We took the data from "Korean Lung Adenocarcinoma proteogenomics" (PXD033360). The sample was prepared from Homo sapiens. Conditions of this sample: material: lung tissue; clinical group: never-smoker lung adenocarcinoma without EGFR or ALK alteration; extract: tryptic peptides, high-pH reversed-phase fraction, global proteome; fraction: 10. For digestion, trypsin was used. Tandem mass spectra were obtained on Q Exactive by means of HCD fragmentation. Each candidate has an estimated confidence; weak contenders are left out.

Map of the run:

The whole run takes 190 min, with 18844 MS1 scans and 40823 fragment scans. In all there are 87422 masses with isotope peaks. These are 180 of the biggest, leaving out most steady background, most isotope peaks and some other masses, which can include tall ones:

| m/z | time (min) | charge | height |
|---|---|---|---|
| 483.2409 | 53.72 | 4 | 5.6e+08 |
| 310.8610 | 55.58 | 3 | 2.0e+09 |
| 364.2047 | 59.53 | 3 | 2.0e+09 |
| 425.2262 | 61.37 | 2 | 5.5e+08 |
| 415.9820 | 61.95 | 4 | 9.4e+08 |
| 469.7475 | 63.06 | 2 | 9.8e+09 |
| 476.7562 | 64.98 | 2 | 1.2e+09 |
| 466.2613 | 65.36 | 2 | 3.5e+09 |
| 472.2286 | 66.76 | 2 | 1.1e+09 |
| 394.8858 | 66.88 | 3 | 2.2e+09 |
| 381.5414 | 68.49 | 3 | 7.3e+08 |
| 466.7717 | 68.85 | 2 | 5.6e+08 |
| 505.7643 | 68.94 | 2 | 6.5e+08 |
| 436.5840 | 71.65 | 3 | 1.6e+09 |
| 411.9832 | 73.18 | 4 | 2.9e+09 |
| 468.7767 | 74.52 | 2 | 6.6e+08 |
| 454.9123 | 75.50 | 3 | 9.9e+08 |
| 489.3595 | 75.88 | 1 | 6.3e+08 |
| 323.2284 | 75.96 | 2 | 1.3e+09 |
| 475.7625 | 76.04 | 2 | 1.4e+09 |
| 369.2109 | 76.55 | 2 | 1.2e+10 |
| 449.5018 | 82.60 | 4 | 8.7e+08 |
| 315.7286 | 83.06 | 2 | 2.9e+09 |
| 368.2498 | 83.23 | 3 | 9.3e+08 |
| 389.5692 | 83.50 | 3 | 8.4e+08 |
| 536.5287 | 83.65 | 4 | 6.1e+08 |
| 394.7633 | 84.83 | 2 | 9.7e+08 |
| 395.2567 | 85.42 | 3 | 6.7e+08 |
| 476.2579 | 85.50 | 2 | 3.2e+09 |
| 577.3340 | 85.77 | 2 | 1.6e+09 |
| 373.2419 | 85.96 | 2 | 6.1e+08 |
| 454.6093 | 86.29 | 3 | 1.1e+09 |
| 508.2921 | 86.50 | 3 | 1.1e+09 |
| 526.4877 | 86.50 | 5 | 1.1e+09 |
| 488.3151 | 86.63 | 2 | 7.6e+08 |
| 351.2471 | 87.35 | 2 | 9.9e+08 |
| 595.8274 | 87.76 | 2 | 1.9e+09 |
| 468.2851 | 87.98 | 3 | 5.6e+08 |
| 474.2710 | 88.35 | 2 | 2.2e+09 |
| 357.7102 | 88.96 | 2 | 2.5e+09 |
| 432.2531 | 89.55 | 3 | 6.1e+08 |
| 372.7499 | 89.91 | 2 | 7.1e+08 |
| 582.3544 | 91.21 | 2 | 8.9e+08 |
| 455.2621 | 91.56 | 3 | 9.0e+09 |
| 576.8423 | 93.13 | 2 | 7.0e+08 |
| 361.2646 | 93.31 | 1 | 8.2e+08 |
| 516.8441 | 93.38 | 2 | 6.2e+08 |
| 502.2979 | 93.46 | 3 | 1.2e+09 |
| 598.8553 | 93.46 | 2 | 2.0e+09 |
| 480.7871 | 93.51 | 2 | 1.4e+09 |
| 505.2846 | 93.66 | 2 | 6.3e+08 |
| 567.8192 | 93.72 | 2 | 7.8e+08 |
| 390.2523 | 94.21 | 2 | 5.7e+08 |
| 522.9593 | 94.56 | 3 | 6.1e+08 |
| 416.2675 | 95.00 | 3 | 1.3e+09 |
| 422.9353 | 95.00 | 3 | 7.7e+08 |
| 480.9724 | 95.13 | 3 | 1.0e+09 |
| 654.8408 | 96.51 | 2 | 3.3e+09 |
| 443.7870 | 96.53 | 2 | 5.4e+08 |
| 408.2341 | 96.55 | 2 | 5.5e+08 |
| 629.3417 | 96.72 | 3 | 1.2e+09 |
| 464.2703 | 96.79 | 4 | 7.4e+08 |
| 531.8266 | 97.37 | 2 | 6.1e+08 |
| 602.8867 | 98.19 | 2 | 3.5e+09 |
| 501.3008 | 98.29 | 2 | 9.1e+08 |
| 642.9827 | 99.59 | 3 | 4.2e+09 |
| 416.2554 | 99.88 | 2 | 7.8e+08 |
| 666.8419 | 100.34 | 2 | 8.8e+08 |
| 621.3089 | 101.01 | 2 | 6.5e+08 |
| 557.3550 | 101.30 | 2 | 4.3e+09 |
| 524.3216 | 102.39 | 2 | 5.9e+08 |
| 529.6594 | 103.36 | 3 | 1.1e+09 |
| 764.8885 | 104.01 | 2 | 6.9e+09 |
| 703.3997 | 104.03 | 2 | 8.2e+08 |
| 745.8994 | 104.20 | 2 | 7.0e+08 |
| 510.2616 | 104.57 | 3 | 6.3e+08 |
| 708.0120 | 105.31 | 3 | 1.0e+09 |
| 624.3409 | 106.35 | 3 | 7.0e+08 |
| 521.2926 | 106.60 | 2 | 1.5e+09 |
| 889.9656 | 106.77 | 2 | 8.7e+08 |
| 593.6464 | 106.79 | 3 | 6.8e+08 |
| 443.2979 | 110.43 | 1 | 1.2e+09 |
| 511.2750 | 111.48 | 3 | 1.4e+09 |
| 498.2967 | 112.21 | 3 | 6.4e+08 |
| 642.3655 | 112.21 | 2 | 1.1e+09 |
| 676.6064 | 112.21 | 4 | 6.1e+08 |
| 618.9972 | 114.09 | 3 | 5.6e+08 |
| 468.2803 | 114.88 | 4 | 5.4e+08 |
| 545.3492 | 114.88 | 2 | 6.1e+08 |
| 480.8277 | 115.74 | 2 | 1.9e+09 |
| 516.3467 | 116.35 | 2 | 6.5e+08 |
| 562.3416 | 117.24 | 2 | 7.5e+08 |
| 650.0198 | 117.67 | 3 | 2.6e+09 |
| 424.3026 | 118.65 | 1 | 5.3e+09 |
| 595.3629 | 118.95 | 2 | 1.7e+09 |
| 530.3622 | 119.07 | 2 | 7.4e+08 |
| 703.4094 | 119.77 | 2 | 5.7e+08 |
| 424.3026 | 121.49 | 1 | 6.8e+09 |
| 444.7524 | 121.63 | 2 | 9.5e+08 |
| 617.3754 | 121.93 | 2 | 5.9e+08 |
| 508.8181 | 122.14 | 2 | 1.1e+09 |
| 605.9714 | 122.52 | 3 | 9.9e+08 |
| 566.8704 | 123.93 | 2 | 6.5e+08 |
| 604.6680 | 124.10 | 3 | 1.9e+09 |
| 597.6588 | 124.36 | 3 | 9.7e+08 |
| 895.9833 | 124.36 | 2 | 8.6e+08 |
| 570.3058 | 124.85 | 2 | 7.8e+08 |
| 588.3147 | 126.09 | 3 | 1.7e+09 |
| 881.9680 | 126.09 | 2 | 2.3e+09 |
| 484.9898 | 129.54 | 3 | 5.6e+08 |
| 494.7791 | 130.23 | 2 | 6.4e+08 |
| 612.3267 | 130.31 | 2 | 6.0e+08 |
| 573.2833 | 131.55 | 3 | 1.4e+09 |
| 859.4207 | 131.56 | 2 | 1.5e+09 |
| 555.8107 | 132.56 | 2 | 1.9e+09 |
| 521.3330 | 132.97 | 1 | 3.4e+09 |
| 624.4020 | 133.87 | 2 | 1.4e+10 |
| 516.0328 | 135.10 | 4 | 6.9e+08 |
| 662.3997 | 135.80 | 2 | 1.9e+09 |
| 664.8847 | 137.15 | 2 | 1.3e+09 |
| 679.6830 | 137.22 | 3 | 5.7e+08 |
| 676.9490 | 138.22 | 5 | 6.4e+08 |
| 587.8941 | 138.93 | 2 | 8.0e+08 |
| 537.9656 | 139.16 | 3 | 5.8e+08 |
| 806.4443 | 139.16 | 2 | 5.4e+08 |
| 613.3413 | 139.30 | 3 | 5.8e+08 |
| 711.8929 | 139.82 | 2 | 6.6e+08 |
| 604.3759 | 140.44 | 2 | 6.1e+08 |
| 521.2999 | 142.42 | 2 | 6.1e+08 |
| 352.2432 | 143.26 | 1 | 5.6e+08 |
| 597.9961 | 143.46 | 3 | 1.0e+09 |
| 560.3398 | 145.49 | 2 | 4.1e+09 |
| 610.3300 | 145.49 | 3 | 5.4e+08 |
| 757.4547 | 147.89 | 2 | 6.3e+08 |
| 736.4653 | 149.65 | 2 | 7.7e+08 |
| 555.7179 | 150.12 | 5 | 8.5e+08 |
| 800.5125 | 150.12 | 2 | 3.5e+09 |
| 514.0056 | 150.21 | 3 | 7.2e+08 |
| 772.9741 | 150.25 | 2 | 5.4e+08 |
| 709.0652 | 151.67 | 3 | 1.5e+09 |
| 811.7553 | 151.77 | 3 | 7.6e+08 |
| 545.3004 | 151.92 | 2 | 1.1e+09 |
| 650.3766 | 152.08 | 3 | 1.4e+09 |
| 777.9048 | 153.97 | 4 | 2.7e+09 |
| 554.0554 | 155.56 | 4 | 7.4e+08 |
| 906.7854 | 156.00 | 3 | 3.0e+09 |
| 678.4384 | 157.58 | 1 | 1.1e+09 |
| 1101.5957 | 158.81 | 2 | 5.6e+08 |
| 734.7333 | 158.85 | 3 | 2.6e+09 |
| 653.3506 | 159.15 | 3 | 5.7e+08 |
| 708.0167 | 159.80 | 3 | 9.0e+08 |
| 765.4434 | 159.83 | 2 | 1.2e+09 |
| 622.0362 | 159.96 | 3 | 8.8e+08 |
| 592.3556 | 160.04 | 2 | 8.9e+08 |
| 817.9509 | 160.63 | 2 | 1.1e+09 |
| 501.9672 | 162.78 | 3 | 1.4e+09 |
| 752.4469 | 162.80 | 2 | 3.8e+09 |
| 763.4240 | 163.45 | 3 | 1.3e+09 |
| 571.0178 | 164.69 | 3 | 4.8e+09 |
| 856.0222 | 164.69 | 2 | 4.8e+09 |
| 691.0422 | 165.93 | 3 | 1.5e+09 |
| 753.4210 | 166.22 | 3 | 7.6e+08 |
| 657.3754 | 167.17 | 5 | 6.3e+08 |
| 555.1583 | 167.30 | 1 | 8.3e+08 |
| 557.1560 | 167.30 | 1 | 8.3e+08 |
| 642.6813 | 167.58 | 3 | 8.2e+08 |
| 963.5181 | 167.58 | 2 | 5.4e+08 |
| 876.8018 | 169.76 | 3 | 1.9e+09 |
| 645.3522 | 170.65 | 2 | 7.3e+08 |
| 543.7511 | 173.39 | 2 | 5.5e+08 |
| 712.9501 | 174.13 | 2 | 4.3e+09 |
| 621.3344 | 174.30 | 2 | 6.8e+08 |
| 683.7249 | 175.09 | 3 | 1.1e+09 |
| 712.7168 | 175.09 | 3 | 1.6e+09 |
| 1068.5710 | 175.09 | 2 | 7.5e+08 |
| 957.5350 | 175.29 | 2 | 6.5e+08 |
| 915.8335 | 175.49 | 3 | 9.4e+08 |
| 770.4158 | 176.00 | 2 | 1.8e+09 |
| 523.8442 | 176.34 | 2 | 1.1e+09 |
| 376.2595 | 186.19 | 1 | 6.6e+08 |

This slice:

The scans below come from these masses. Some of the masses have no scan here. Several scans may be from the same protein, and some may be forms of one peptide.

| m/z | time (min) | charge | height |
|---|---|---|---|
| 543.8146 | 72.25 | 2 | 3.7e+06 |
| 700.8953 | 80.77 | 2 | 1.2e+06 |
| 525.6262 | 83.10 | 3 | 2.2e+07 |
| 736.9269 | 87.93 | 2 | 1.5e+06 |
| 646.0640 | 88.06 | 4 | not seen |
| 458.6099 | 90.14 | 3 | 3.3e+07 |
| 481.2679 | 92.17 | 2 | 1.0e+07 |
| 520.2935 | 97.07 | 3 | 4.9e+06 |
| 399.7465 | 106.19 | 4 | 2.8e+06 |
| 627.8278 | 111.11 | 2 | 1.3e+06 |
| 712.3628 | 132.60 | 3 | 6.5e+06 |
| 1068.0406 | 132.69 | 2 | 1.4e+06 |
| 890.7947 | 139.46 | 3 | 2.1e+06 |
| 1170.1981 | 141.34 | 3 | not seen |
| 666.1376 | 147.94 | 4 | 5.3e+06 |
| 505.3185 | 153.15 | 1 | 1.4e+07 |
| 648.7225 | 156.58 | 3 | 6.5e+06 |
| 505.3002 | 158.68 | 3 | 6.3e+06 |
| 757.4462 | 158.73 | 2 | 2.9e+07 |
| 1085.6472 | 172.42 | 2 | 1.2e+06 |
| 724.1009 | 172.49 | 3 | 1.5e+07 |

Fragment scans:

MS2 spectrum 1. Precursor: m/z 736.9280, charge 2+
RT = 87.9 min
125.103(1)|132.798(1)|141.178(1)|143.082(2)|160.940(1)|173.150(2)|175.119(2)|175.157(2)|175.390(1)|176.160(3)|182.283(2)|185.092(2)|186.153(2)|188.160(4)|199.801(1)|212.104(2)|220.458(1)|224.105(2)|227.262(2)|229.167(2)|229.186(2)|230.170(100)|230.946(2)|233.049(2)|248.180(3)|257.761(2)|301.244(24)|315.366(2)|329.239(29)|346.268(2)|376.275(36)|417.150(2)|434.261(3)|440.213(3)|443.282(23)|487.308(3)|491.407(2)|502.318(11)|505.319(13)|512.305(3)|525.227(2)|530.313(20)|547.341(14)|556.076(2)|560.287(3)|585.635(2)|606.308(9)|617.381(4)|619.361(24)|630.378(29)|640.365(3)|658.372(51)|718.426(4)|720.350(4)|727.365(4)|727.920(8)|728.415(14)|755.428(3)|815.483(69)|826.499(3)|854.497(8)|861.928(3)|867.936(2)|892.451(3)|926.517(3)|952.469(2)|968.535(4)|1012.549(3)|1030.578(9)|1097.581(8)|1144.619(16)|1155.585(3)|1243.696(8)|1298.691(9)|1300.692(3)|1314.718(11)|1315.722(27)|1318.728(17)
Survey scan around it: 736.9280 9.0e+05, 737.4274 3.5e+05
Peptide call: (+229.16)-VNSQPVNEK(+229.16)
ID confidence: very strong
From: Protein cordon-bleu (COBL, O75128)
Fragment annotation:
- whole tag, 230.170
- y5, 815.483
- b4, 658.372
- y1, 376.275
- b1, 329.239
- a4, 630.378
- a1, 301.244
- y3, 619.361
- b2, 443.282
- b3, 530.313
- y8, 1144.619
- precursor-NH3 2+, 728.415
- y2, 505.319
- a3, 502.318
- y7, 1030.578
- b6, 854.497
- b8, 1097.581
- precursor-H2O 2+, 727.920
- y4, 718.426
- b7, 968.535
- a6, 826.499
- b5, 755.428
- y6-NH3, 926.517
- b3-H2O, 512.305
- y2-H2O, 487.308
- internal PVNE, 440.213
- b4-H2O, 640.365

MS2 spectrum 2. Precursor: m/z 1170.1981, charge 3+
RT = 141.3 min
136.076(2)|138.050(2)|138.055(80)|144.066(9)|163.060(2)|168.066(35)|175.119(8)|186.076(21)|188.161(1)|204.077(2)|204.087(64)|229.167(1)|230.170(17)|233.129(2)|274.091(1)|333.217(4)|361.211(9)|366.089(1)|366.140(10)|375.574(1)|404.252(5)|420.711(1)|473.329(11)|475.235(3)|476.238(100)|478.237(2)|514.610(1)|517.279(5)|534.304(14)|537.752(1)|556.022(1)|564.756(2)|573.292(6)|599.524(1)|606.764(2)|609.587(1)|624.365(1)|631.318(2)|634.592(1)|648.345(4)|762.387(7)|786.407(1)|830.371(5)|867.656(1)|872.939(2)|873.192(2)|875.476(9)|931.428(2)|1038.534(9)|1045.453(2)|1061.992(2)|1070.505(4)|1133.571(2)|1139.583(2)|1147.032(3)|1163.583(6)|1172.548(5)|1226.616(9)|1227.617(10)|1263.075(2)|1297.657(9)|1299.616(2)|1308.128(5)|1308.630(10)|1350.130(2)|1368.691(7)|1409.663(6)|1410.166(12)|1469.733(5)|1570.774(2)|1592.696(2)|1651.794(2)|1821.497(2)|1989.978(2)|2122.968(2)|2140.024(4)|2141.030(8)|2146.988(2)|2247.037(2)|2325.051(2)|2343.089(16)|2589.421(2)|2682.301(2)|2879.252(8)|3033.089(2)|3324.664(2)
Peptide call: (+229.16)-MDPPC(+57.02)TN(+892.32)TTAASTYLNNPYVR isolated at M+1
ID confidence: strong
From: Lysosomal protective protein (CTSA, P10619)
Fragment annotation:
- b2, 476.238
- ox HexNAc fragment, 138.055
- ox HexNAc, 204.087
- ox HexNAc-2H2O, 168.066
- ox HexNAc-H2O, 186.076
- whole tag, 230.170
- y4, 534.304
- Y1 2+ isotope, 1410.166
- Y0 2+ isotope, 1308.630
- y10 isotope, 1227.617
- ox HexHexNAc, 366.140
- y10, 1226.616
- y7, 875.476
- ox HexNAc fragment, 144.066
- y11, 1297.657
- b1, 361.211
- y8, 1038.534
- y1, 175.119
- y19 isotope, 2141.030
- y12, 1368.691
- y6, 762.387
- Y1 2+, 1409.663
- b3, 573.292
- Y0 2+, 1308.128
- y13, 1469.733
- b5, 830.371
- y4-NH3, 517.279
- y19, 2140.024
- y5, 648.345
- a1, 333.217
- y19 2+, 1070.505
- y9, 1139.583
- b19-NH3, 2325.051
- y14, 1570.774
- y19-NH3, 2122.968
- y5-NH3, 631.318
- y19-NH3 2+, 1061.992
- immonium Y, 136.076
- b7, 1045.453
- b6, 931.428

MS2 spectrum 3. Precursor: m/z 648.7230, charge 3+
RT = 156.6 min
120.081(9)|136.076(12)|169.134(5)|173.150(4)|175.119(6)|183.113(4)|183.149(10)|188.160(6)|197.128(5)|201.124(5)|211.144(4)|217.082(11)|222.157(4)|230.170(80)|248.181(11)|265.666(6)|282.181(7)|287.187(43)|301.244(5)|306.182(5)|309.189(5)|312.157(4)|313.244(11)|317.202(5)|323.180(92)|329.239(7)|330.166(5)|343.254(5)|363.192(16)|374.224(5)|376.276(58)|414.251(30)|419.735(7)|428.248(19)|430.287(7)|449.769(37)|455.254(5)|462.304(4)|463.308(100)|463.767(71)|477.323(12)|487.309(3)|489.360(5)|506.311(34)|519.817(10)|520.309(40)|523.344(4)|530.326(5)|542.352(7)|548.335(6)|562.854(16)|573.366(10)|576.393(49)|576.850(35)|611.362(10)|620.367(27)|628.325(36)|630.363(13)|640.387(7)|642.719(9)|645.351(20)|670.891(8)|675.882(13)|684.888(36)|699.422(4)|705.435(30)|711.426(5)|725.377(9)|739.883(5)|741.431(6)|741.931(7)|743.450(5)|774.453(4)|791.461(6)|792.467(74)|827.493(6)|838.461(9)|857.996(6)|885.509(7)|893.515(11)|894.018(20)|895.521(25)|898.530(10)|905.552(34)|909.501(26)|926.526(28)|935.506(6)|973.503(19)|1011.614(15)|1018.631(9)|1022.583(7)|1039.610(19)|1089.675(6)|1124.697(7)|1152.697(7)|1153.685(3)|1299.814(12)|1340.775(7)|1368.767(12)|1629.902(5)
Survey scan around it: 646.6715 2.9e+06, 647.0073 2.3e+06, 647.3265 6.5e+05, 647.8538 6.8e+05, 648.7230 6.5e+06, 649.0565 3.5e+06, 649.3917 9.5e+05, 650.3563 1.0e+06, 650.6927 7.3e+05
Peptide call: (+229.16)-SGRDPLAILSEISK(+229.16)
ID confidence: very strong
From: Cdc42-interacting protein 4 (TRIP10, Q15642)
Fragment annotation:
- y2, 463.308
- b4 2+, 323.180
- whole tag, 230.170
- y5, 792.467
- b7 2+, 463.767
- y1, 376.276
- y3, 576.393
- b8 2+, 520.309
- b11 2+, 684.888
- b4-NH3, 628.325
- b9 2+, 576.850
- y6, 905.552
- y4, 705.435
- b7, 926.526
- b10 2+, 620.367
- b7-NH3, 909.501
- b4, 645.351
- b6 2+, 428.248
- b8, 1039.610
- b5-NH3 2+, 363.192
- a8, 1011.614
- b11-H2O 2+, 675.882
- b11, 1368.767
- y10, 1299.814
- internal SE, 217.082
- b10-H2O 2+, 611.362
- a7, 898.530
- internal PL-CO, 183.149
- b6-NH3, 838.461
- y7, 1018.631
- b5-NH3, 725.377
- precursor-H2O 3+, 642.719
- a11, 1340.775
- b8-NH3, 1022.583
- b12 2+ isotope, 741.931
- a9, 1124.697
- b6-NH3 2+, 419.735
- b9, 1152.697
- internal PLA, 282.181
- b3 2+, 265.666
- y8, 1089.675
- b12 2+, 741.431
- internal LS, 201.124
- b7-NH3 2+, 455.254
- b3, 530.326
- internal LSE, 330.166
- b2, 374.224
- b1, 317.202
- internal LS-H2O, 183.113
- internal LSE-H2O, 312.157
- y5-H2O, 774.453
- internal PL, 211.144

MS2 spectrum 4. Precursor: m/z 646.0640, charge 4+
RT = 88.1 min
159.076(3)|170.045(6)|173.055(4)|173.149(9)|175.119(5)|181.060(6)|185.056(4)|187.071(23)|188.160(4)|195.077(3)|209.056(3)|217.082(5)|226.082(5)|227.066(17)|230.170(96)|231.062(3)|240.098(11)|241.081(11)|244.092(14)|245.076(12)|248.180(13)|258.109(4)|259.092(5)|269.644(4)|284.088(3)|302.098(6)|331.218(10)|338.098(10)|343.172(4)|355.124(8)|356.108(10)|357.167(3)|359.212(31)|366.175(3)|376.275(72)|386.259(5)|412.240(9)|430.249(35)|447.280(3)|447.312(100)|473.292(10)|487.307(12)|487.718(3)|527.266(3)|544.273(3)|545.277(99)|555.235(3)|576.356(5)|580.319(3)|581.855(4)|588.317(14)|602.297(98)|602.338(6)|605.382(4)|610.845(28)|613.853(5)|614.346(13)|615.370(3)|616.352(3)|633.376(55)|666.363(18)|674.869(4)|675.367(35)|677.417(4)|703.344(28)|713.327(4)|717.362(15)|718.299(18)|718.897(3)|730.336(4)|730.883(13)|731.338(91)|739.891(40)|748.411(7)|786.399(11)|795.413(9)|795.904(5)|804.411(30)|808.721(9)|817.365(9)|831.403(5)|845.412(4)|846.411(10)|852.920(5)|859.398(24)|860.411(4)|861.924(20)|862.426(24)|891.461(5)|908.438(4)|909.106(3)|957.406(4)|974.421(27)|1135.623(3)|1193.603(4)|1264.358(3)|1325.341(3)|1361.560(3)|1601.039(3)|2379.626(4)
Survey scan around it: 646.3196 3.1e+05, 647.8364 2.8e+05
Peptide call: (+229.16)-EADGEQDEEEK(+229.16)DDGEAK(+229.16)
ID confidence: very strong
From: Cell division cycle and apoptosis regulator protein 1 (CCAR1, Q8IX12)
Fragment annotation:
- y2, 447.312
- b3, 545.277
- b4, 602.297
- whole tag, 230.170
- b5, 731.338
- y1, 376.275
- y4, 633.376
- y9 2+, 739.891
- b2, 430.249
- y8 2+, 675.367
- b1, 359.212
- y10 2+, 804.411
- y7 2+, 610.845
- a5, 703.344
- b7, 974.421
- y11 2+ isotope, 862.426
- b6, 859.398
- internal AD, 187.071
- y11 2+, 861.924
- y8-H2O 2+, 666.363
- internal DE-H2O, 227.066
- internal EK(+229.16)DD, 717.362
- internal QD, 244.092
- internal K(+229.16)DD, 588.317
- y9-H2O 2+, 730.883
- internal DE, 245.076
- internal EK(+229.16), 487.307
- internal EQ-H2O, 240.098
- internal EE-H2O, 241.081
- a1, 331.218
- internal K(+229.16)D, 473.292
- y6-NH3, 846.411
- b2-H2O, 412.240
- y10-H2O 2+, 795.413
- y7-NH3 2+, 602.338
- internal DGE, 302.098
- y10-NH3 2+, 795.904
- y11-H2O 2+, 852.920
- internal DE-CO, 217.082
- y3, 576.356
- internal EE, 259.092
- a6, 831.403
- internal EQ, 258.109
- b5-H2O, 713.327
- y6-H2O, 845.412
- internal DG, 173.055
- b7-NH3, 957.406
- y4-H2O, 615.370
- internal DGE-H2O, 284.088
- b10, 1361.560
- internal DD, 231.062
- y4-NH3, 616.352
- b3-H2O, 527.266
- internal AD-CO, 159.076

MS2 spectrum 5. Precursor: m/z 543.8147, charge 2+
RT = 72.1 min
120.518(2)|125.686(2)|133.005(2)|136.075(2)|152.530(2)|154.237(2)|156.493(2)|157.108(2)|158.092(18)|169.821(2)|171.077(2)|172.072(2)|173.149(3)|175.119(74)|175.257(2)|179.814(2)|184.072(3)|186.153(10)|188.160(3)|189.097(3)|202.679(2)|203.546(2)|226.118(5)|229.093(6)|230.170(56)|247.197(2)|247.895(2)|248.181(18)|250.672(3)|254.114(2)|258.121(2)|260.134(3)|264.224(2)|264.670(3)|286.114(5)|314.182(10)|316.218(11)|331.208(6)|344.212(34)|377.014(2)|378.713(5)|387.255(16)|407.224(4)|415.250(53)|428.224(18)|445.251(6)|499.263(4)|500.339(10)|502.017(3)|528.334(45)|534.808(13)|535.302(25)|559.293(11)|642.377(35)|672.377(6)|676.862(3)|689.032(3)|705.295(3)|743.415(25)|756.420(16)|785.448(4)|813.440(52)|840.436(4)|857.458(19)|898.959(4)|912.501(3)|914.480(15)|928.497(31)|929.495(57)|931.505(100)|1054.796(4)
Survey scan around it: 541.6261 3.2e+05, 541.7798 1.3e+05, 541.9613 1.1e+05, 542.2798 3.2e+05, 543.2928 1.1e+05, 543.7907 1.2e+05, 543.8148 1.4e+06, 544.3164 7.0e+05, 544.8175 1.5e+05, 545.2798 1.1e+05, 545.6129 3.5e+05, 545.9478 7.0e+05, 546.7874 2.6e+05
Peptide call: (+229.16)-NAINNGVR
ID confidence: very strong
From: Leukocyte cell-derived chemotaxin-2 (LECT2, O14960)
Fragment annotation:
- y1, 175.119
- whole tag, 230.170
- b2, 415.250
- b6, 813.440
- b3, 528.334
- b4, 642.377
- b1, 344.212
- precursor-NH3 2+, 535.302
- y7, 743.415
- y1-NH3, 158.092
- y4-NH3, 428.224
- a2, 387.255
- b5, 756.420
- precursor-H2O 2+, 534.808
- y5, 559.293
- a1, 316.218
- a3, 500.339
- y3-NH3, 314.182
- y6, 672.377
- y3, 331.208
- internal NN, 229.093
- y4, 445.251
- internal NNG, 286.114
- a6, 785.448
- b7, 912.501
- y1-H2O, 157.108
- internal NG, 172.072

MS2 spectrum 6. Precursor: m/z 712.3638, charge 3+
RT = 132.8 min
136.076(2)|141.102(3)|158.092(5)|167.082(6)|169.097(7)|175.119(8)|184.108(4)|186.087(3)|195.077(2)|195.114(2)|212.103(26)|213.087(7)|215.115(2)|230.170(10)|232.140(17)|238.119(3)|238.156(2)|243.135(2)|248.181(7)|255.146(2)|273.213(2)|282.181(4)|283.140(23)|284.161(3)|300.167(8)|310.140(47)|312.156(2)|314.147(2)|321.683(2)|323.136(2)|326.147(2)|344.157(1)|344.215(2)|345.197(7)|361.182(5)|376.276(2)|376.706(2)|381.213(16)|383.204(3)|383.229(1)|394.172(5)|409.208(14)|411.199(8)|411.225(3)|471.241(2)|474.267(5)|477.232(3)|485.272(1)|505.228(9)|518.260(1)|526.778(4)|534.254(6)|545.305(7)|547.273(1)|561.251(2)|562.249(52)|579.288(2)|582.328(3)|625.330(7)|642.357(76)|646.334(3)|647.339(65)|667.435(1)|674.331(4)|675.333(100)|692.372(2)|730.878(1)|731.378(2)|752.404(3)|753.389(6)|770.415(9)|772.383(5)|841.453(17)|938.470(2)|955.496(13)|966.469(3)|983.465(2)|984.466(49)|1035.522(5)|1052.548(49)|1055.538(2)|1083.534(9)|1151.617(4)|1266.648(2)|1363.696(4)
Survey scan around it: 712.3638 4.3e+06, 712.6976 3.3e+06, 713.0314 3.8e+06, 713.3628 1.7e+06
Peptide call: (+229.16)-DC(+57.02)GLPPDVPNAQPALEGR
ID confidence: very strong
From: Complement decay-accelerating factor (CD55, P08174)
Fragment annotation:
- b4, 675.333
- y6, 642.357
- a4, 647.339
- b3, 562.249
- b7, 984.466
- y10, 1052.548
- internal PPD, 310.140
- internal PN, 212.103
- internal PNA, 283.140
- y2, 232.140
- y8, 841.453
- internal PPDV, 409.208
- y9, 955.496
- whole tag, 230.170
- b2, 505.228
- y7, 770.415
- b8, 1083.534
- internal PNAQ, 411.199
- y1, 175.119
- internal PA, 169.097
- y5, 545.305
- internal PD, 213.087
- b1, 345.197
- y6-NH3, 625.330
- a3, 534.254
- y7-NH3, 753.389
- y10-NH3, 1035.522
- b5, 772.383
- y3, 361.182
- y1-NH3, 158.092
- y4, 474.267
- internal PN-CO, 184.108
- y13, 1363.696
- y11, 1151.617
- y10 2+, 526.778
- internal PAL, 282.181
- a2, 477.232
- internal PALE, 411.225
- internal PA-CO, 141.102
- internal NA, 186.087
- y7-H2O, 752.404
- y7-H2O 2+, 376.706
- y9-NH3, 938.470
- y6 2+, 321.683
- internal NAQ, 314.147
- y14 2+ isotope, 731.378
- a8, 1055.538
- internal PP, 195.114
- y2-NH3, 215.115
- internal LE, 243.135
- y12, 1266.648
- internal PDV, 312.156
- internal PNAQPA, 579.288
- y3-NH3, 344.157
- y10-NH3 2+, 518.260
- y14 2+, 730.878

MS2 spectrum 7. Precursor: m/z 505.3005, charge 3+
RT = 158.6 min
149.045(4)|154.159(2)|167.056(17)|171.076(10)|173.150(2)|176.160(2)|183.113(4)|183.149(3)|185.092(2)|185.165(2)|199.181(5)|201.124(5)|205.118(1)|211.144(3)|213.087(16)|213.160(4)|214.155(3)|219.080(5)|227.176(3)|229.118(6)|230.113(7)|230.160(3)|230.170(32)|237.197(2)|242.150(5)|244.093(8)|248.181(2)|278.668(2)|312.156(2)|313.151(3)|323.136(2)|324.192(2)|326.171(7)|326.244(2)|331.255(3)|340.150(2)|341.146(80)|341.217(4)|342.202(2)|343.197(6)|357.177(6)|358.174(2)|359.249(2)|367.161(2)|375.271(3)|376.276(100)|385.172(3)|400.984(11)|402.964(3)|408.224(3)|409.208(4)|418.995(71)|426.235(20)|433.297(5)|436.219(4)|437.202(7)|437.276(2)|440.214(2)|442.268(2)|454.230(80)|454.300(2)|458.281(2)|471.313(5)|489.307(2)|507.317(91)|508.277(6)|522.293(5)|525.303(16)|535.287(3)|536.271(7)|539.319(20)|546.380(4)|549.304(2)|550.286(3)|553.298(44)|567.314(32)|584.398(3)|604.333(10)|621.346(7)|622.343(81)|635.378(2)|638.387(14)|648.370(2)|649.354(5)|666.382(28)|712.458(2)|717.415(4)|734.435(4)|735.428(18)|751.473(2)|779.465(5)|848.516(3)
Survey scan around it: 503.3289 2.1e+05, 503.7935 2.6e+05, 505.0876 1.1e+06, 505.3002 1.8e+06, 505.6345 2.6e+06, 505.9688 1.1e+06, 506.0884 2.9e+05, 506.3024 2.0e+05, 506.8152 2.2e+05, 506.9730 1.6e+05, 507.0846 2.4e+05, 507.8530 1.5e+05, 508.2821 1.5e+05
Peptide call: IPDQLVILDMK(+229.16)
ID confidence: very strong
From: Transmembrane emp24 domain-containing protein 10 (TMED10, P49755)
Fragment annotation:
- y1, 376.276
- y2, 507.317
- y3, 622.343
- b4, 454.230
- internal PDQ, 341.146
- internal PDQLV, 553.298
- whole tag, 230.170
- b5, 567.314
- b6, 666.382
- a5, 539.319
- a4, 426.235
- y4, 735.428
- internal PD, 213.087
- a6, 638.387
- y3-H2O, 604.333
- internal DQ, 244.093
- b4-NH3, 437.202
- b3, 326.171
- internal DQL, 357.177
- internal LD, 229.118
- b7, 779.465
- internal QL, 242.150
- internal LD-CO, 201.124
- b6-NH3, 649.354
- internal IL-CO, 199.181
- b4-H2O, 436.219
- y4-H2O, 717.415
- internal QLV, 341.217
- internal LV, 213.160
- a2, 183.149
- b5-NH3, 550.286
- internal IL, 227.176
- b2, 211.144
- y5, 848.516
- internal QL-CO, 214.155
- y1-NH3, 359.249
- a7, 751.473
- internal ILD, 342.202
- b6-H2O, 648.370
- internal QLVI, 454.300
- internal LVI, 326.244
- internal PD-CO, 185.092
- internal LV-CO, 185.165
- b5-H2O, 549.304
- y2-H2O, 489.307

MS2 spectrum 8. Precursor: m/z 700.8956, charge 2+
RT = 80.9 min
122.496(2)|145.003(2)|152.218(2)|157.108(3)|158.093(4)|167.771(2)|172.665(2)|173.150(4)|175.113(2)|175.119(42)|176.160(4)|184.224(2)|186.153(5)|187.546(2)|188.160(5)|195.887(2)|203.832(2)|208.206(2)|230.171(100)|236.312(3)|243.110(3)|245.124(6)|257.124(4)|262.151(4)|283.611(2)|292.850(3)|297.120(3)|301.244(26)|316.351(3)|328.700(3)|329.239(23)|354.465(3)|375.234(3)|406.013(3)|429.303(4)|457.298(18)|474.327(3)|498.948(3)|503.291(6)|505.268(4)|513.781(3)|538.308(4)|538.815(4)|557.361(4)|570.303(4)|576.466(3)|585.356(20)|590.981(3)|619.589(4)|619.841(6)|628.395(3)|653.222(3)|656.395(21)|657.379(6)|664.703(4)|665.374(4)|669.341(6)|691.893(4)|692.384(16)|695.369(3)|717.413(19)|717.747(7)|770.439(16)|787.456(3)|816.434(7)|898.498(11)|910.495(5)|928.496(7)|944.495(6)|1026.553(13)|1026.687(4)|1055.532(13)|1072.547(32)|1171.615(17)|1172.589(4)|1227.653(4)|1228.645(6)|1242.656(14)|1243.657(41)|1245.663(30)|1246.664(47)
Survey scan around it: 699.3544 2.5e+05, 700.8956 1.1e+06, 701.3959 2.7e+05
Peptide call: (+229.16)-VQQANQQLSR
ID confidence: very strong
From: Syntaxin-7 (STX7, O15400)
Fragment annotation:
- whole tag, 230.171
- y1, 175.119
- y9, 1072.547
- a1, 301.244
- b1, 329.239
- b4, 656.395
- b3, 585.356
- b2, 457.298
- b5, 770.439
- precursor-NH3 2+, 692.384
- y9-NH3, 1055.532
- b7, 1026.553
- b6, 898.498
- y7, 816.434
- y4, 503.291
- y8, 944.495
- y2-NH3, 245.124
- a2, 429.303
- precursor-H2O 2+, 691.893
- y1-NH3, 158.093
- a3, 557.361
- y2, 262.151
- a4, 628.395
- y3, 375.234
- y1-H2O, 157.108

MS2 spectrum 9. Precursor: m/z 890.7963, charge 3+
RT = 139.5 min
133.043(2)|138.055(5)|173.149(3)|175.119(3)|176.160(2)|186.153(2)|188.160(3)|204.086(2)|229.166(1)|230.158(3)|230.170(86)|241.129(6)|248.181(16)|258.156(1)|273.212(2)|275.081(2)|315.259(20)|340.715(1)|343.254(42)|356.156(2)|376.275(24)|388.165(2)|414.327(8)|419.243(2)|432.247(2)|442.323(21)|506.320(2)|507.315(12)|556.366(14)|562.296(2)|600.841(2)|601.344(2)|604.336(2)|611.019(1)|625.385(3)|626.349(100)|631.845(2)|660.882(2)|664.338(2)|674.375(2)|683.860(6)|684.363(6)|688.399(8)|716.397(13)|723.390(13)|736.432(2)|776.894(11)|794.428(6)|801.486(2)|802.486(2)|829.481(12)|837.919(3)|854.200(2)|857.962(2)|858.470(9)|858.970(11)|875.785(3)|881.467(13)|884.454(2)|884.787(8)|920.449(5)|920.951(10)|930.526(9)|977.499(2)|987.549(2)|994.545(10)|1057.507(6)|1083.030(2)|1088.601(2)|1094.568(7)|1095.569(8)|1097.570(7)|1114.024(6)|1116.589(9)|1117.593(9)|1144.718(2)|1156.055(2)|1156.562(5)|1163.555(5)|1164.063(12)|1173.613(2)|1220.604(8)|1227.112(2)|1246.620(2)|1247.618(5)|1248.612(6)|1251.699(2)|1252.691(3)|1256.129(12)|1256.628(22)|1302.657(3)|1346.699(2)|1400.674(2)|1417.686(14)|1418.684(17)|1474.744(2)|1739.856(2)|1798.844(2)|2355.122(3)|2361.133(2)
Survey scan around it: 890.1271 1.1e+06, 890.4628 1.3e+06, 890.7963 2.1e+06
Peptide call: (+229.16)-LVNC(+57.02)LTGEGEDTRLSASEMK(+229.16) isolated at M+2
ID confidence: very strong
From: Calcium and integrin-binding protein 1 (CIB1, Q99828)
Fragment annotation:
- y9 2+, 626.349
- whole tag, 230.170
- b1, 343.254
- y1, 376.275
- b2, 442.323
- a1, 315.259
- b11 isotope, 1418.684
- b11, 1417.686
- b3, 556.366
- y4, 723.390
- y6, 881.467
- b4, 716.397
- y2, 507.315
- y19 2+ isotope, 1164.063
- b5, 829.481
- y12 2+, 776.894
- y7, 994.545
- y15 2+ isotope, 920.951
- b6, 930.526
- b8 isotope, 1117.593
- b8, 1116.589
- a4, 688.399
- precursor-NH3 3+ isotope, 884.787
- a2, 414.327
- y5, 794.428
- y18 2+, 1114.024
- y10 2+ isotope, 684.363
- y10 2+, 683.860
- y15 2+, 920.449
- y19 2+, 1163.555
- b10, 1302.657
- b13 2+, 837.919
- y9 isotope, 1252.691
- a5 isotope, 802.486
- b9, 1173.613
- a5, 801.486
- y9, 1251.699
- precursor-NH3 3+, 884.454
- b7, 987.549
- internal NC(+57.02), 275.081
- a8, 1088.601
- immonium C(cam), 133.043
- internal NC(+57.02)L, 388.165
- internal TR, 258.156

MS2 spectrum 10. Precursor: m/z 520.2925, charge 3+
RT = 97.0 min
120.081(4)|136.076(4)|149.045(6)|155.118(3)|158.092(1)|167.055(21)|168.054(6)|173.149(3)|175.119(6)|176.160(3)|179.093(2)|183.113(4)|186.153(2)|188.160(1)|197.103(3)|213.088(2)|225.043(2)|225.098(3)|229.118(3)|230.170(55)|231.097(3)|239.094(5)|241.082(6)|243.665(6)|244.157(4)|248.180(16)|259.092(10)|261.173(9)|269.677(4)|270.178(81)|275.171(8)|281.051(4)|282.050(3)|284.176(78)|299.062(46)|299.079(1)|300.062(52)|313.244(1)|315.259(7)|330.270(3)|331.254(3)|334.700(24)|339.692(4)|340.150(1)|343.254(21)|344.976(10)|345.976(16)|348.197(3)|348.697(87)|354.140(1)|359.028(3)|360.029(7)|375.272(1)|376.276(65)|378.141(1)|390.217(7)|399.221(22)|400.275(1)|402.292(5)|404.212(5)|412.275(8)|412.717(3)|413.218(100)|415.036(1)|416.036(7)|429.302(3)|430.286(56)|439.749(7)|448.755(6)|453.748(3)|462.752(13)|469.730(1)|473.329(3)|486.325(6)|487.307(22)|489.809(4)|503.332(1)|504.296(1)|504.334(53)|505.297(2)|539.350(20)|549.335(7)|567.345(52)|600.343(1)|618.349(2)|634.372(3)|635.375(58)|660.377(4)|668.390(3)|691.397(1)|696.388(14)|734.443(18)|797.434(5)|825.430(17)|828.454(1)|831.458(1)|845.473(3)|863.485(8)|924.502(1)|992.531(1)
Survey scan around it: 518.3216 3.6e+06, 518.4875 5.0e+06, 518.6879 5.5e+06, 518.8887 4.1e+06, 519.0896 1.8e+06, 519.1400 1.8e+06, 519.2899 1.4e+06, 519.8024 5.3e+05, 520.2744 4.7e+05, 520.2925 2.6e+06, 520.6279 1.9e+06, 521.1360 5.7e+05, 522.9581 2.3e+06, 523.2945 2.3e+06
Peptide call: (+229.16)-LSHEEVMQK(+229.16)
ID confidence: very strong
From: Required for meiotic nuclear division protein 1 homolog (RMND1, Q9NWS8)
Fragment annotation:
- b5 2+, 413.218
- b4 2+, 348.697
- b3 2+, 284.176
- y1, 376.276
- y3, 635.375
- b2, 430.286
- whole tag, 230.170
- y2, 504.334
- b3, 567.345
- y2-NH3, 487.307
- b1, 343.254
- a3, 539.350
- y4, 734.443
- b5, 825.430
- b4, 696.388
- b6 2+, 462.752
- internal EE, 259.092
- b2-H2O, 412.275
- b3-H2O 2+, 275.171
- y5, 863.485
- a1, 315.259
- b3-H2O, 549.335
- y2-H2O, 486.325
- internal EE-H2O, 241.082
- a5, 797.434
- b5-H2O 2+, 404.212
- a2, 402.292
- b4-H2O 2+, 339.692
- y2-NH3 2+, 244.157
- b6-H2O 2+, 453.748
- internal EE-CO, 231.097
- internal SH, 225.098
- a4, 668.390
- internal SH-CO, 197.103
- y5-H2O, 845.473
- internal EV, 229.118
- y3-NH3, 618.349
- internal SHE, 354.140
- y6, 992.531
- b6, 924.502

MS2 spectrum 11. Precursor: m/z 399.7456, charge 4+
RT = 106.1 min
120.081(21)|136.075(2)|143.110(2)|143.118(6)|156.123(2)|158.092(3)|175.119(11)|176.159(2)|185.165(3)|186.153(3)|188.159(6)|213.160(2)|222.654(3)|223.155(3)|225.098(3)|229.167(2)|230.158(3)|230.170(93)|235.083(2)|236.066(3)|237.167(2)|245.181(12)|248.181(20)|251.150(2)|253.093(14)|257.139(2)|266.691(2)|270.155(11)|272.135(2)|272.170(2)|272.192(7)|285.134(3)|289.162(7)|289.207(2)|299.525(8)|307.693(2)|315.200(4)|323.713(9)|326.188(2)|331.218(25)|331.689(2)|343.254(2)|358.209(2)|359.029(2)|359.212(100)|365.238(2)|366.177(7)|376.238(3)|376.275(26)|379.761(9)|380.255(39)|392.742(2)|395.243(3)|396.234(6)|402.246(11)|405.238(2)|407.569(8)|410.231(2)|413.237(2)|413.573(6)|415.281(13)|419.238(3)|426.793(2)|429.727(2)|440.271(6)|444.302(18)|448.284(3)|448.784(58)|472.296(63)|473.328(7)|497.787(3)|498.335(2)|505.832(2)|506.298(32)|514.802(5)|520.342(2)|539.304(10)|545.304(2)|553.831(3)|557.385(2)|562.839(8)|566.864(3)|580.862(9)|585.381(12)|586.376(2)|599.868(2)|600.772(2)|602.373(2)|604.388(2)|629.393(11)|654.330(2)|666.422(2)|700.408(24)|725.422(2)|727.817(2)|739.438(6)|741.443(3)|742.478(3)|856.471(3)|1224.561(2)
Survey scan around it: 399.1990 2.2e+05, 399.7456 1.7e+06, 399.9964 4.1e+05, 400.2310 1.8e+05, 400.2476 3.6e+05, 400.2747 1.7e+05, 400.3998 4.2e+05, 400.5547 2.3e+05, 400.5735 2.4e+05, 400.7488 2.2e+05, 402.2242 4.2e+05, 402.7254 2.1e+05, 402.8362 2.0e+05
Peptide call: (+229.16)-EILDHLNRK(+229.16)
ID confidence: very strong
From: Pleckstrin homology-like domain family B member 2 (PHLDB2, Q86SQ0)
Fragment annotation:
- b1, 359.212
- whole tag, 230.170
- b2, 472.296
- y5 2+, 448.784
- y4 2+, 380.255
- y6 2+, 506.298
- y1, 376.275
- a1, 331.218
- b4, 700.408
- a2, 444.302
- internal DH, 253.093
- b3, 585.381
- y3-NH3, 629.393
- y3 2+, 323.713
- y7 2+, 562.839
- y5 3+, 299.525
- b8 3+, 407.569
- internal LDH, 366.177
- y5-NH3 2+, 440.271
- y3-NH3 2+, 315.200
- y6-NH3 2+, 497.787
- b5 2+, 419.238
- internal DH-CO, 225.098
- precursor-H2O 4+, 395.243
- y4-NH3, 742.478
- y7-H2O 2+, 553.831
- internal HL-CO, 223.155
- internal HL, 251.150
- b5-H2O 2+, 410.231
- y2 2+, 266.691
- a3, 557.385

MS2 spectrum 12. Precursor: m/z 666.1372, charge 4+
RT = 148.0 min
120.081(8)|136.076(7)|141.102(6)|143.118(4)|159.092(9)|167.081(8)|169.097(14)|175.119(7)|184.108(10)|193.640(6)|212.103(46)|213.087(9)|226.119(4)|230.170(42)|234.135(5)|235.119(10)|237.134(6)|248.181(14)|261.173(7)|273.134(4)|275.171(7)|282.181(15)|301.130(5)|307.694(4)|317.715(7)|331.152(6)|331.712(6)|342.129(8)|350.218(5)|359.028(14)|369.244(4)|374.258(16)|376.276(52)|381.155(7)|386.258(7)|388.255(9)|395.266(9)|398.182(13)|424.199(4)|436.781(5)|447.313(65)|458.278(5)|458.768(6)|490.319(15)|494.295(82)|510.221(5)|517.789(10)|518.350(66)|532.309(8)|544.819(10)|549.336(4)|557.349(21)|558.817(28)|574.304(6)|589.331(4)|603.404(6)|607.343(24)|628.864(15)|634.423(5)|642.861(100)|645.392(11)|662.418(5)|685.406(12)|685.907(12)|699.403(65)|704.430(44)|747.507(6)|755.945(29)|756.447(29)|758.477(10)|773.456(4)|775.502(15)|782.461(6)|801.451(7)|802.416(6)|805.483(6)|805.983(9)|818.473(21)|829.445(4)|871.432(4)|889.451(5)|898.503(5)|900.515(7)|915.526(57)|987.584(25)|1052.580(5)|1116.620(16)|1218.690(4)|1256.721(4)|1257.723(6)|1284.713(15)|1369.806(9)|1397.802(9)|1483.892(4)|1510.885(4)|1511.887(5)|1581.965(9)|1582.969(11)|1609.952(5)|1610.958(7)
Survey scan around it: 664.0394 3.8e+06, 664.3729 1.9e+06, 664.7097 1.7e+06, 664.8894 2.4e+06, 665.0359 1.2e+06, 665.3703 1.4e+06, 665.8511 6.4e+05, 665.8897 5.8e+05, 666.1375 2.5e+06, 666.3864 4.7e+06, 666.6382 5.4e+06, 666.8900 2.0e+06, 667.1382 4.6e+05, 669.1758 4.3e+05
Peptide call: (+229.16)-RYILPDEPAIIVHPNWAAK(+229.16)
ID confidence: very strong
From: Cell division cycle and apoptosis regulator protein 1 (CCAR1, Q8IX12)
Fragment annotation:
- b9 2+, 642.861
- b6 2+, 494.295
- y3, 518.350
- y2, 447.313
- b10 2+, 699.403
- y6, 915.526
- y1, 376.276
- internal PN, 212.103
- y4, 704.430
- whole tag, 230.170
- b11 2+ isotope, 756.447
- b11 2+, 755.945
- b7 2+, 558.817
- b6, 987.584
- b8 2+, 607.343
- y5, 818.473
- b7, 1116.620
- b9, 1284.713
- b4, 775.502
- internal PAI, 282.181
- internal PA, 169.097
- internal PNW, 398.182
- b3-NH3, 645.392
- a12 isotope, 1582.969
- internal PN-CO, 184.108
- internal HP, 235.119
- b4-NH3, 758.477
- b4 2+, 388.255
- b12 2+ isotope, 805.983
- internal PAII, 395.266
- a12, 1581.965
- internal PD, 213.087
- immonium W, 159.092
- a10, 1369.806
- b10, 1397.802
- b2-NH3, 532.309
- internal PDE, 342.129
- b12 isotope, 1610.958
- y5-NH3, 801.451
- b2 2+, 275.171
- immonium Y, 136.076
- a4, 747.507
- b1 2+, 193.640
- b3 2+, 331.712
- b12 2+, 805.483
- internal PA-CO, 141.102
- a9 isotope, 1257.723
- internal VH, 237.134
- y6-NH3, 898.503
- y7, 1052.580
- b3, 662.418
- b5 2+, 436.781
- a3, 634.423
- b12, 1609.952
- internal NW, 301.130
- internal PDEPA, 510.221
- internal IVH, 350.218
- b11 isotope, 1511.887
- b11, 1510.885
- a9, 1256.721
- internal NW-CO, 273.134
- y12 2+, 773.456
- b2, 549.336

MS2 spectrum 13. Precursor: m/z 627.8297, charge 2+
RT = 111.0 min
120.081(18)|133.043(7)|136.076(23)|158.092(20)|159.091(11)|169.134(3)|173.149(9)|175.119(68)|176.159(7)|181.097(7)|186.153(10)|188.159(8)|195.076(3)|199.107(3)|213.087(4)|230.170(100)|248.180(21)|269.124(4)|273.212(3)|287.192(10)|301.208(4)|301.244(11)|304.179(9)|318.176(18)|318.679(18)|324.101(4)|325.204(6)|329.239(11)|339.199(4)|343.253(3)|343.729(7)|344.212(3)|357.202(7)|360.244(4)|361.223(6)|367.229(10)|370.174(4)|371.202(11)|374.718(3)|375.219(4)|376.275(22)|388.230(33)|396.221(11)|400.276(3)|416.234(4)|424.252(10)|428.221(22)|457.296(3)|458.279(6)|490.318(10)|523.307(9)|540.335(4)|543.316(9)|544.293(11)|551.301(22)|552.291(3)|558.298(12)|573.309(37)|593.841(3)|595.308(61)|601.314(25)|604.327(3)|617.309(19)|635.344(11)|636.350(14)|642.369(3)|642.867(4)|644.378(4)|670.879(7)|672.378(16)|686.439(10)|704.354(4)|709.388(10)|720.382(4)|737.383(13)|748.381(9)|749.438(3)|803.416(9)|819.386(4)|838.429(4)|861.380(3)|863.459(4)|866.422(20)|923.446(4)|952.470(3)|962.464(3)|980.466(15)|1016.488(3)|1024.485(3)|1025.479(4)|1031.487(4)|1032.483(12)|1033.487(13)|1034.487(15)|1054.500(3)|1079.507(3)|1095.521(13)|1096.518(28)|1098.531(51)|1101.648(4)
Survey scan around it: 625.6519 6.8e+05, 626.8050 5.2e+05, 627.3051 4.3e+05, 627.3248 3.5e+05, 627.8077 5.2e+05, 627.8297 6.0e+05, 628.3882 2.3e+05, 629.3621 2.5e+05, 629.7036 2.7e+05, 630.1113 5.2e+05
Peptide call: (+229.16)-GTYWEGGVR isolated at M+1
ID confidence: very strong
From: Arylsulfatase I (ARSI, Q5FYB1)
Fragment annotation:
- whole tag, 230.170
- y1, 175.119
- y4, 388.230
- immonium Y, 136.076
- b3, 551.301
- y1-NH3, 158.092
- b5, 866.422
- b7, 980.466
- b4, 737.383
- y4-NH3, 371.202
- immonium W, 159.091
- b1, 287.192
- a4, 709.388
- a3, 523.307
- a2, 360.244
- b6, 923.446
- a5, 838.429
- b7-H2O, 962.464
- a7, 952.470

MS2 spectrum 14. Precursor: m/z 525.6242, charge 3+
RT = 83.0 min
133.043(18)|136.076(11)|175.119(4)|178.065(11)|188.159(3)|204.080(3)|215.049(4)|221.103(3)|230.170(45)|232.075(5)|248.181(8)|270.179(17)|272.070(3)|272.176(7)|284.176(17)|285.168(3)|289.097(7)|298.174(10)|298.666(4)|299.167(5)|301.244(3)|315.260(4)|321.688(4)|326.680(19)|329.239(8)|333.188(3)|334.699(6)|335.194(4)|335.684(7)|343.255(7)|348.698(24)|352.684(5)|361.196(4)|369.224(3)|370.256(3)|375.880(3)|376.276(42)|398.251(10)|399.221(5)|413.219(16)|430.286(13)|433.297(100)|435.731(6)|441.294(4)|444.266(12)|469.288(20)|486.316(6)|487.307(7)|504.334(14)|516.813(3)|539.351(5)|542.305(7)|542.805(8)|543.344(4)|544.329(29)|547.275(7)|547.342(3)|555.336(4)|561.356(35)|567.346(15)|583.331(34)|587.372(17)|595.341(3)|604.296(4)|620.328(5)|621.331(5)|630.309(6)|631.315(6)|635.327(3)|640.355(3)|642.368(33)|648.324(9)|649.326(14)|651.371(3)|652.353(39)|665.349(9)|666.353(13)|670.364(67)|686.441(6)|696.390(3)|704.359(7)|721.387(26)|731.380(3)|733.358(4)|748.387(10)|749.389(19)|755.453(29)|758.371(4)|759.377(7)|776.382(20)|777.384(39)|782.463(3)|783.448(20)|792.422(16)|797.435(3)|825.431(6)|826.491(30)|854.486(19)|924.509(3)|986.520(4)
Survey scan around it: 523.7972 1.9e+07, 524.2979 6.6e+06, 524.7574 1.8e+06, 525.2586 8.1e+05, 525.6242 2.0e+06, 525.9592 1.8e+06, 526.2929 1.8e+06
Relative to scan 10, the neutral mass is about 16.00 Da heavier. Recurring here: that scan's b3, b3 2+, b4, b4 2+, b5, b5 2+, y1 and y2. Moved by the same mass: that scan's y3 to 651.371.
Peptide call: (+229.16)-LSHEEVM(+15.99)QK(+229.16)
ID confidence: strong
From: Required for meiotic nuclear division protein 1 homolog (RMND1, Q9NWS8)
Fragment annotation:
- whole tag, 230.170
- y1, 376.276
- b4 2+, 348.698
- b3 2+, 284.176
- y3-CH4SO, 587.372
- b5 2+, 413.219
- b3, 567.346
- y2, 504.334
- b2, 430.286
- y2-NH3, 487.307
- b1, 343.255
- y4-CH4SO, 686.441
- b5, 825.431
- a3, 539.351
- a1, 315.260
- y3, 651.371
- b4, 696.390
- a5, 797.435

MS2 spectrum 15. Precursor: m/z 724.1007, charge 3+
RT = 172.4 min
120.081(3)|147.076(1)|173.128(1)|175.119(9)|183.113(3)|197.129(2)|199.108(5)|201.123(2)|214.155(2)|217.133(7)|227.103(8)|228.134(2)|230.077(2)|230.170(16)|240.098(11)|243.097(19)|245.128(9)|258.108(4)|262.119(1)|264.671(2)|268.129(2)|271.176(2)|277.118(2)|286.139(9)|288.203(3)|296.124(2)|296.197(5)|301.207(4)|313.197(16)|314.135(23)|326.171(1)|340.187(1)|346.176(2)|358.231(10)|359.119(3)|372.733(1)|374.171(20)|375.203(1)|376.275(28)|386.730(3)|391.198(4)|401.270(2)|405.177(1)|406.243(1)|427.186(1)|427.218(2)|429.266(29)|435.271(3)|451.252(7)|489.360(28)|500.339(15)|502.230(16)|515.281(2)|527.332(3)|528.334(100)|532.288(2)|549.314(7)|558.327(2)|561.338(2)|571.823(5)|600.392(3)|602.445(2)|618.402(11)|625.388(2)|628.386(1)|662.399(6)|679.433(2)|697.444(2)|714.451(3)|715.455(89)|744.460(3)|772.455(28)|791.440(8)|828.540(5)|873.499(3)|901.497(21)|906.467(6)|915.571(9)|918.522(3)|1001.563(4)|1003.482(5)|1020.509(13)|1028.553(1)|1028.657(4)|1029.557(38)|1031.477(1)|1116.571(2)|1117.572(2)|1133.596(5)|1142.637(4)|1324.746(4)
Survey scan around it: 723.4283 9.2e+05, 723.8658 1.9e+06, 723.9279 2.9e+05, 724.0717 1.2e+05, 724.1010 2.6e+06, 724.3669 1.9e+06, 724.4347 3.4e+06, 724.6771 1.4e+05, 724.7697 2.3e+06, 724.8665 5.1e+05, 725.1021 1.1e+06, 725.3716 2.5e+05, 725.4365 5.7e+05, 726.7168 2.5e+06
Peptide call: (+229.16)-AQVPFEQILSLPELK(+229.16)
ID confidence: very strong
From: Calcium and integrin-binding protein 1 (CIB1, Q99828)
Fragment annotation:
- b3, 528.334
- y4, 715.455
- b7, 1029.557
- b2, 429.266
- y2, 489.360
- b5, 772.455
- y1, 376.275
- b6, 901.497
- internal PFE, 374.171
- internal PFEQ, 502.230
- whole tag, 230.170
- a3, 500.339
- internal EQ-H2O, 240.098
- y3, 618.402
- y4 2+, 358.231
- y6, 915.571
- internal PF, 245.128
- internal PE, 227.103
- internal PF-CO, 217.133
- internal PE-CO, 199.108
- y5, 828.540
- internal EQ, 258.108
- b10-H2O, 1324.746
- b8, 1142.637
- y7, 1028.657
- b1, 301.207
- a7, 1001.563
- a5, 744.460
- a6, 873.499
- y3-H2O, 600.392
- internal LS-H2O, 183.113
- immonium F, 120.081
- a2, 401.270
- internal SLPE, 427.218
- b4, 625.388
- internal VP, 197.129
- internal LS, 201.123
- internal QV, 228.134
- y4-H2O, 697.444
- internal FE, 277.118
- internal LPE, 340.187
- internal FEQ, 405.177
- internal LS-CO, 173.128

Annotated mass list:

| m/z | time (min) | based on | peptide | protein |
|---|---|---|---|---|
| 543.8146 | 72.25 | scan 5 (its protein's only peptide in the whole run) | (+229.16)-NAINNGVR | LECT2 (rests on one peptide) |
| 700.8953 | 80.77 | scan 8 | (+229.16)-VQQANQQLSR | STX7 |
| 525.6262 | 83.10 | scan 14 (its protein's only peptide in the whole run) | (+229.16)-LSHEEVM(+15.99)QK(+229.16) | RMND1 (rests on one peptide) |
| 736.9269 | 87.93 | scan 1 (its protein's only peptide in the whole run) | (+229.16)-VNSQPVNEK(+229.16) | COBL (rests on one peptide) |
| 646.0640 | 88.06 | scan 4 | (+229.16)-EADGEQDEEEK(+229.16)DDGEAK(+229.16) | CCAR1 |
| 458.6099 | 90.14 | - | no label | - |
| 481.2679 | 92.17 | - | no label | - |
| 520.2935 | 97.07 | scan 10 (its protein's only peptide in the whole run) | (+229.16)-LSHEEVMQK(+229.16) | RMND1 (rests on one peptide) |
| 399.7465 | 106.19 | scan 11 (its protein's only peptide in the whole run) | (+229.16)-EILDHLNRK(+229.16) | PHLDB2 (rests on one peptide) |
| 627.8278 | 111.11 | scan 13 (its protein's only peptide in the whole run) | (+229.16)-GTYWEGGVR isolated at M+1 | ARSI (rests on one peptide) |
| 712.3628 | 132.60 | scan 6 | (+229.16)-DC(+57.02)GLPPDVPNAQPALEGR | CD55 |
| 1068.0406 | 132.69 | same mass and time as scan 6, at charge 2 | (+229.16)-DC(+57.02)GLPPDVPNAQPALEGR | CD55 |
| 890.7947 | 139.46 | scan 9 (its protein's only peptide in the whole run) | (+229.16)-LVNC(+57.02)LTGEGEDTRLSASEMK(+229.16) isolated at M+2 | CIB1 (rests on one peptide) |
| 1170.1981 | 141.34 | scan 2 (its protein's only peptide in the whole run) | (+229.16)-MDPPC(+57.02)TN(+892.32)TTAASTYLNNPYVR isolated at M+1 | CTSA (rests on one peptide) |
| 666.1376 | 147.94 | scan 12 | (+229.16)-RYILPDEPAIIVHPNWAAK(+229.16) | CCAR1 |
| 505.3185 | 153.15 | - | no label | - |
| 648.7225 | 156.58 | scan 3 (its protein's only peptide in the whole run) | (+229.16)-SGRDPLAILSEISK(+229.16) | TRIP10 (rests on one peptide) |
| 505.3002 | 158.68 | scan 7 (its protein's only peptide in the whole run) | IPDQLVILDMK(+229.16) | TMED10 (rests on one peptide) |
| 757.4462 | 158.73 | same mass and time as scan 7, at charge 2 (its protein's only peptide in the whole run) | IPDQLVILDMK(+229.16) | TMED10 (rests on one peptide) |
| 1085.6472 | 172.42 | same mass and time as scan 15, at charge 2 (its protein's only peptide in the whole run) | (+229.16)-AQVPFEQILSLPELK(+229.16) | CIB1 (rests on one peptide) |
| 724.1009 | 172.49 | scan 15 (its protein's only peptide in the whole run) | (+229.16)-AQVPFEQILSLPELK(+229.16) | CIB1 (rests on one peptide) |

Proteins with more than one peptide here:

- Scans 4 and 12: 2 peptides of Cell division cycle and apoptosis regulator protein 1 (CCAR1, Q8IX12). These scans cover residues 607-623 and 720-738 of its 1150 residues.
- Scans 9 and 15: 2 peptides of Calcium and integrin-binding protein 1 (CIB1, Q99828). These scans cover residues 51-65 and 131-150 of its 191 residues.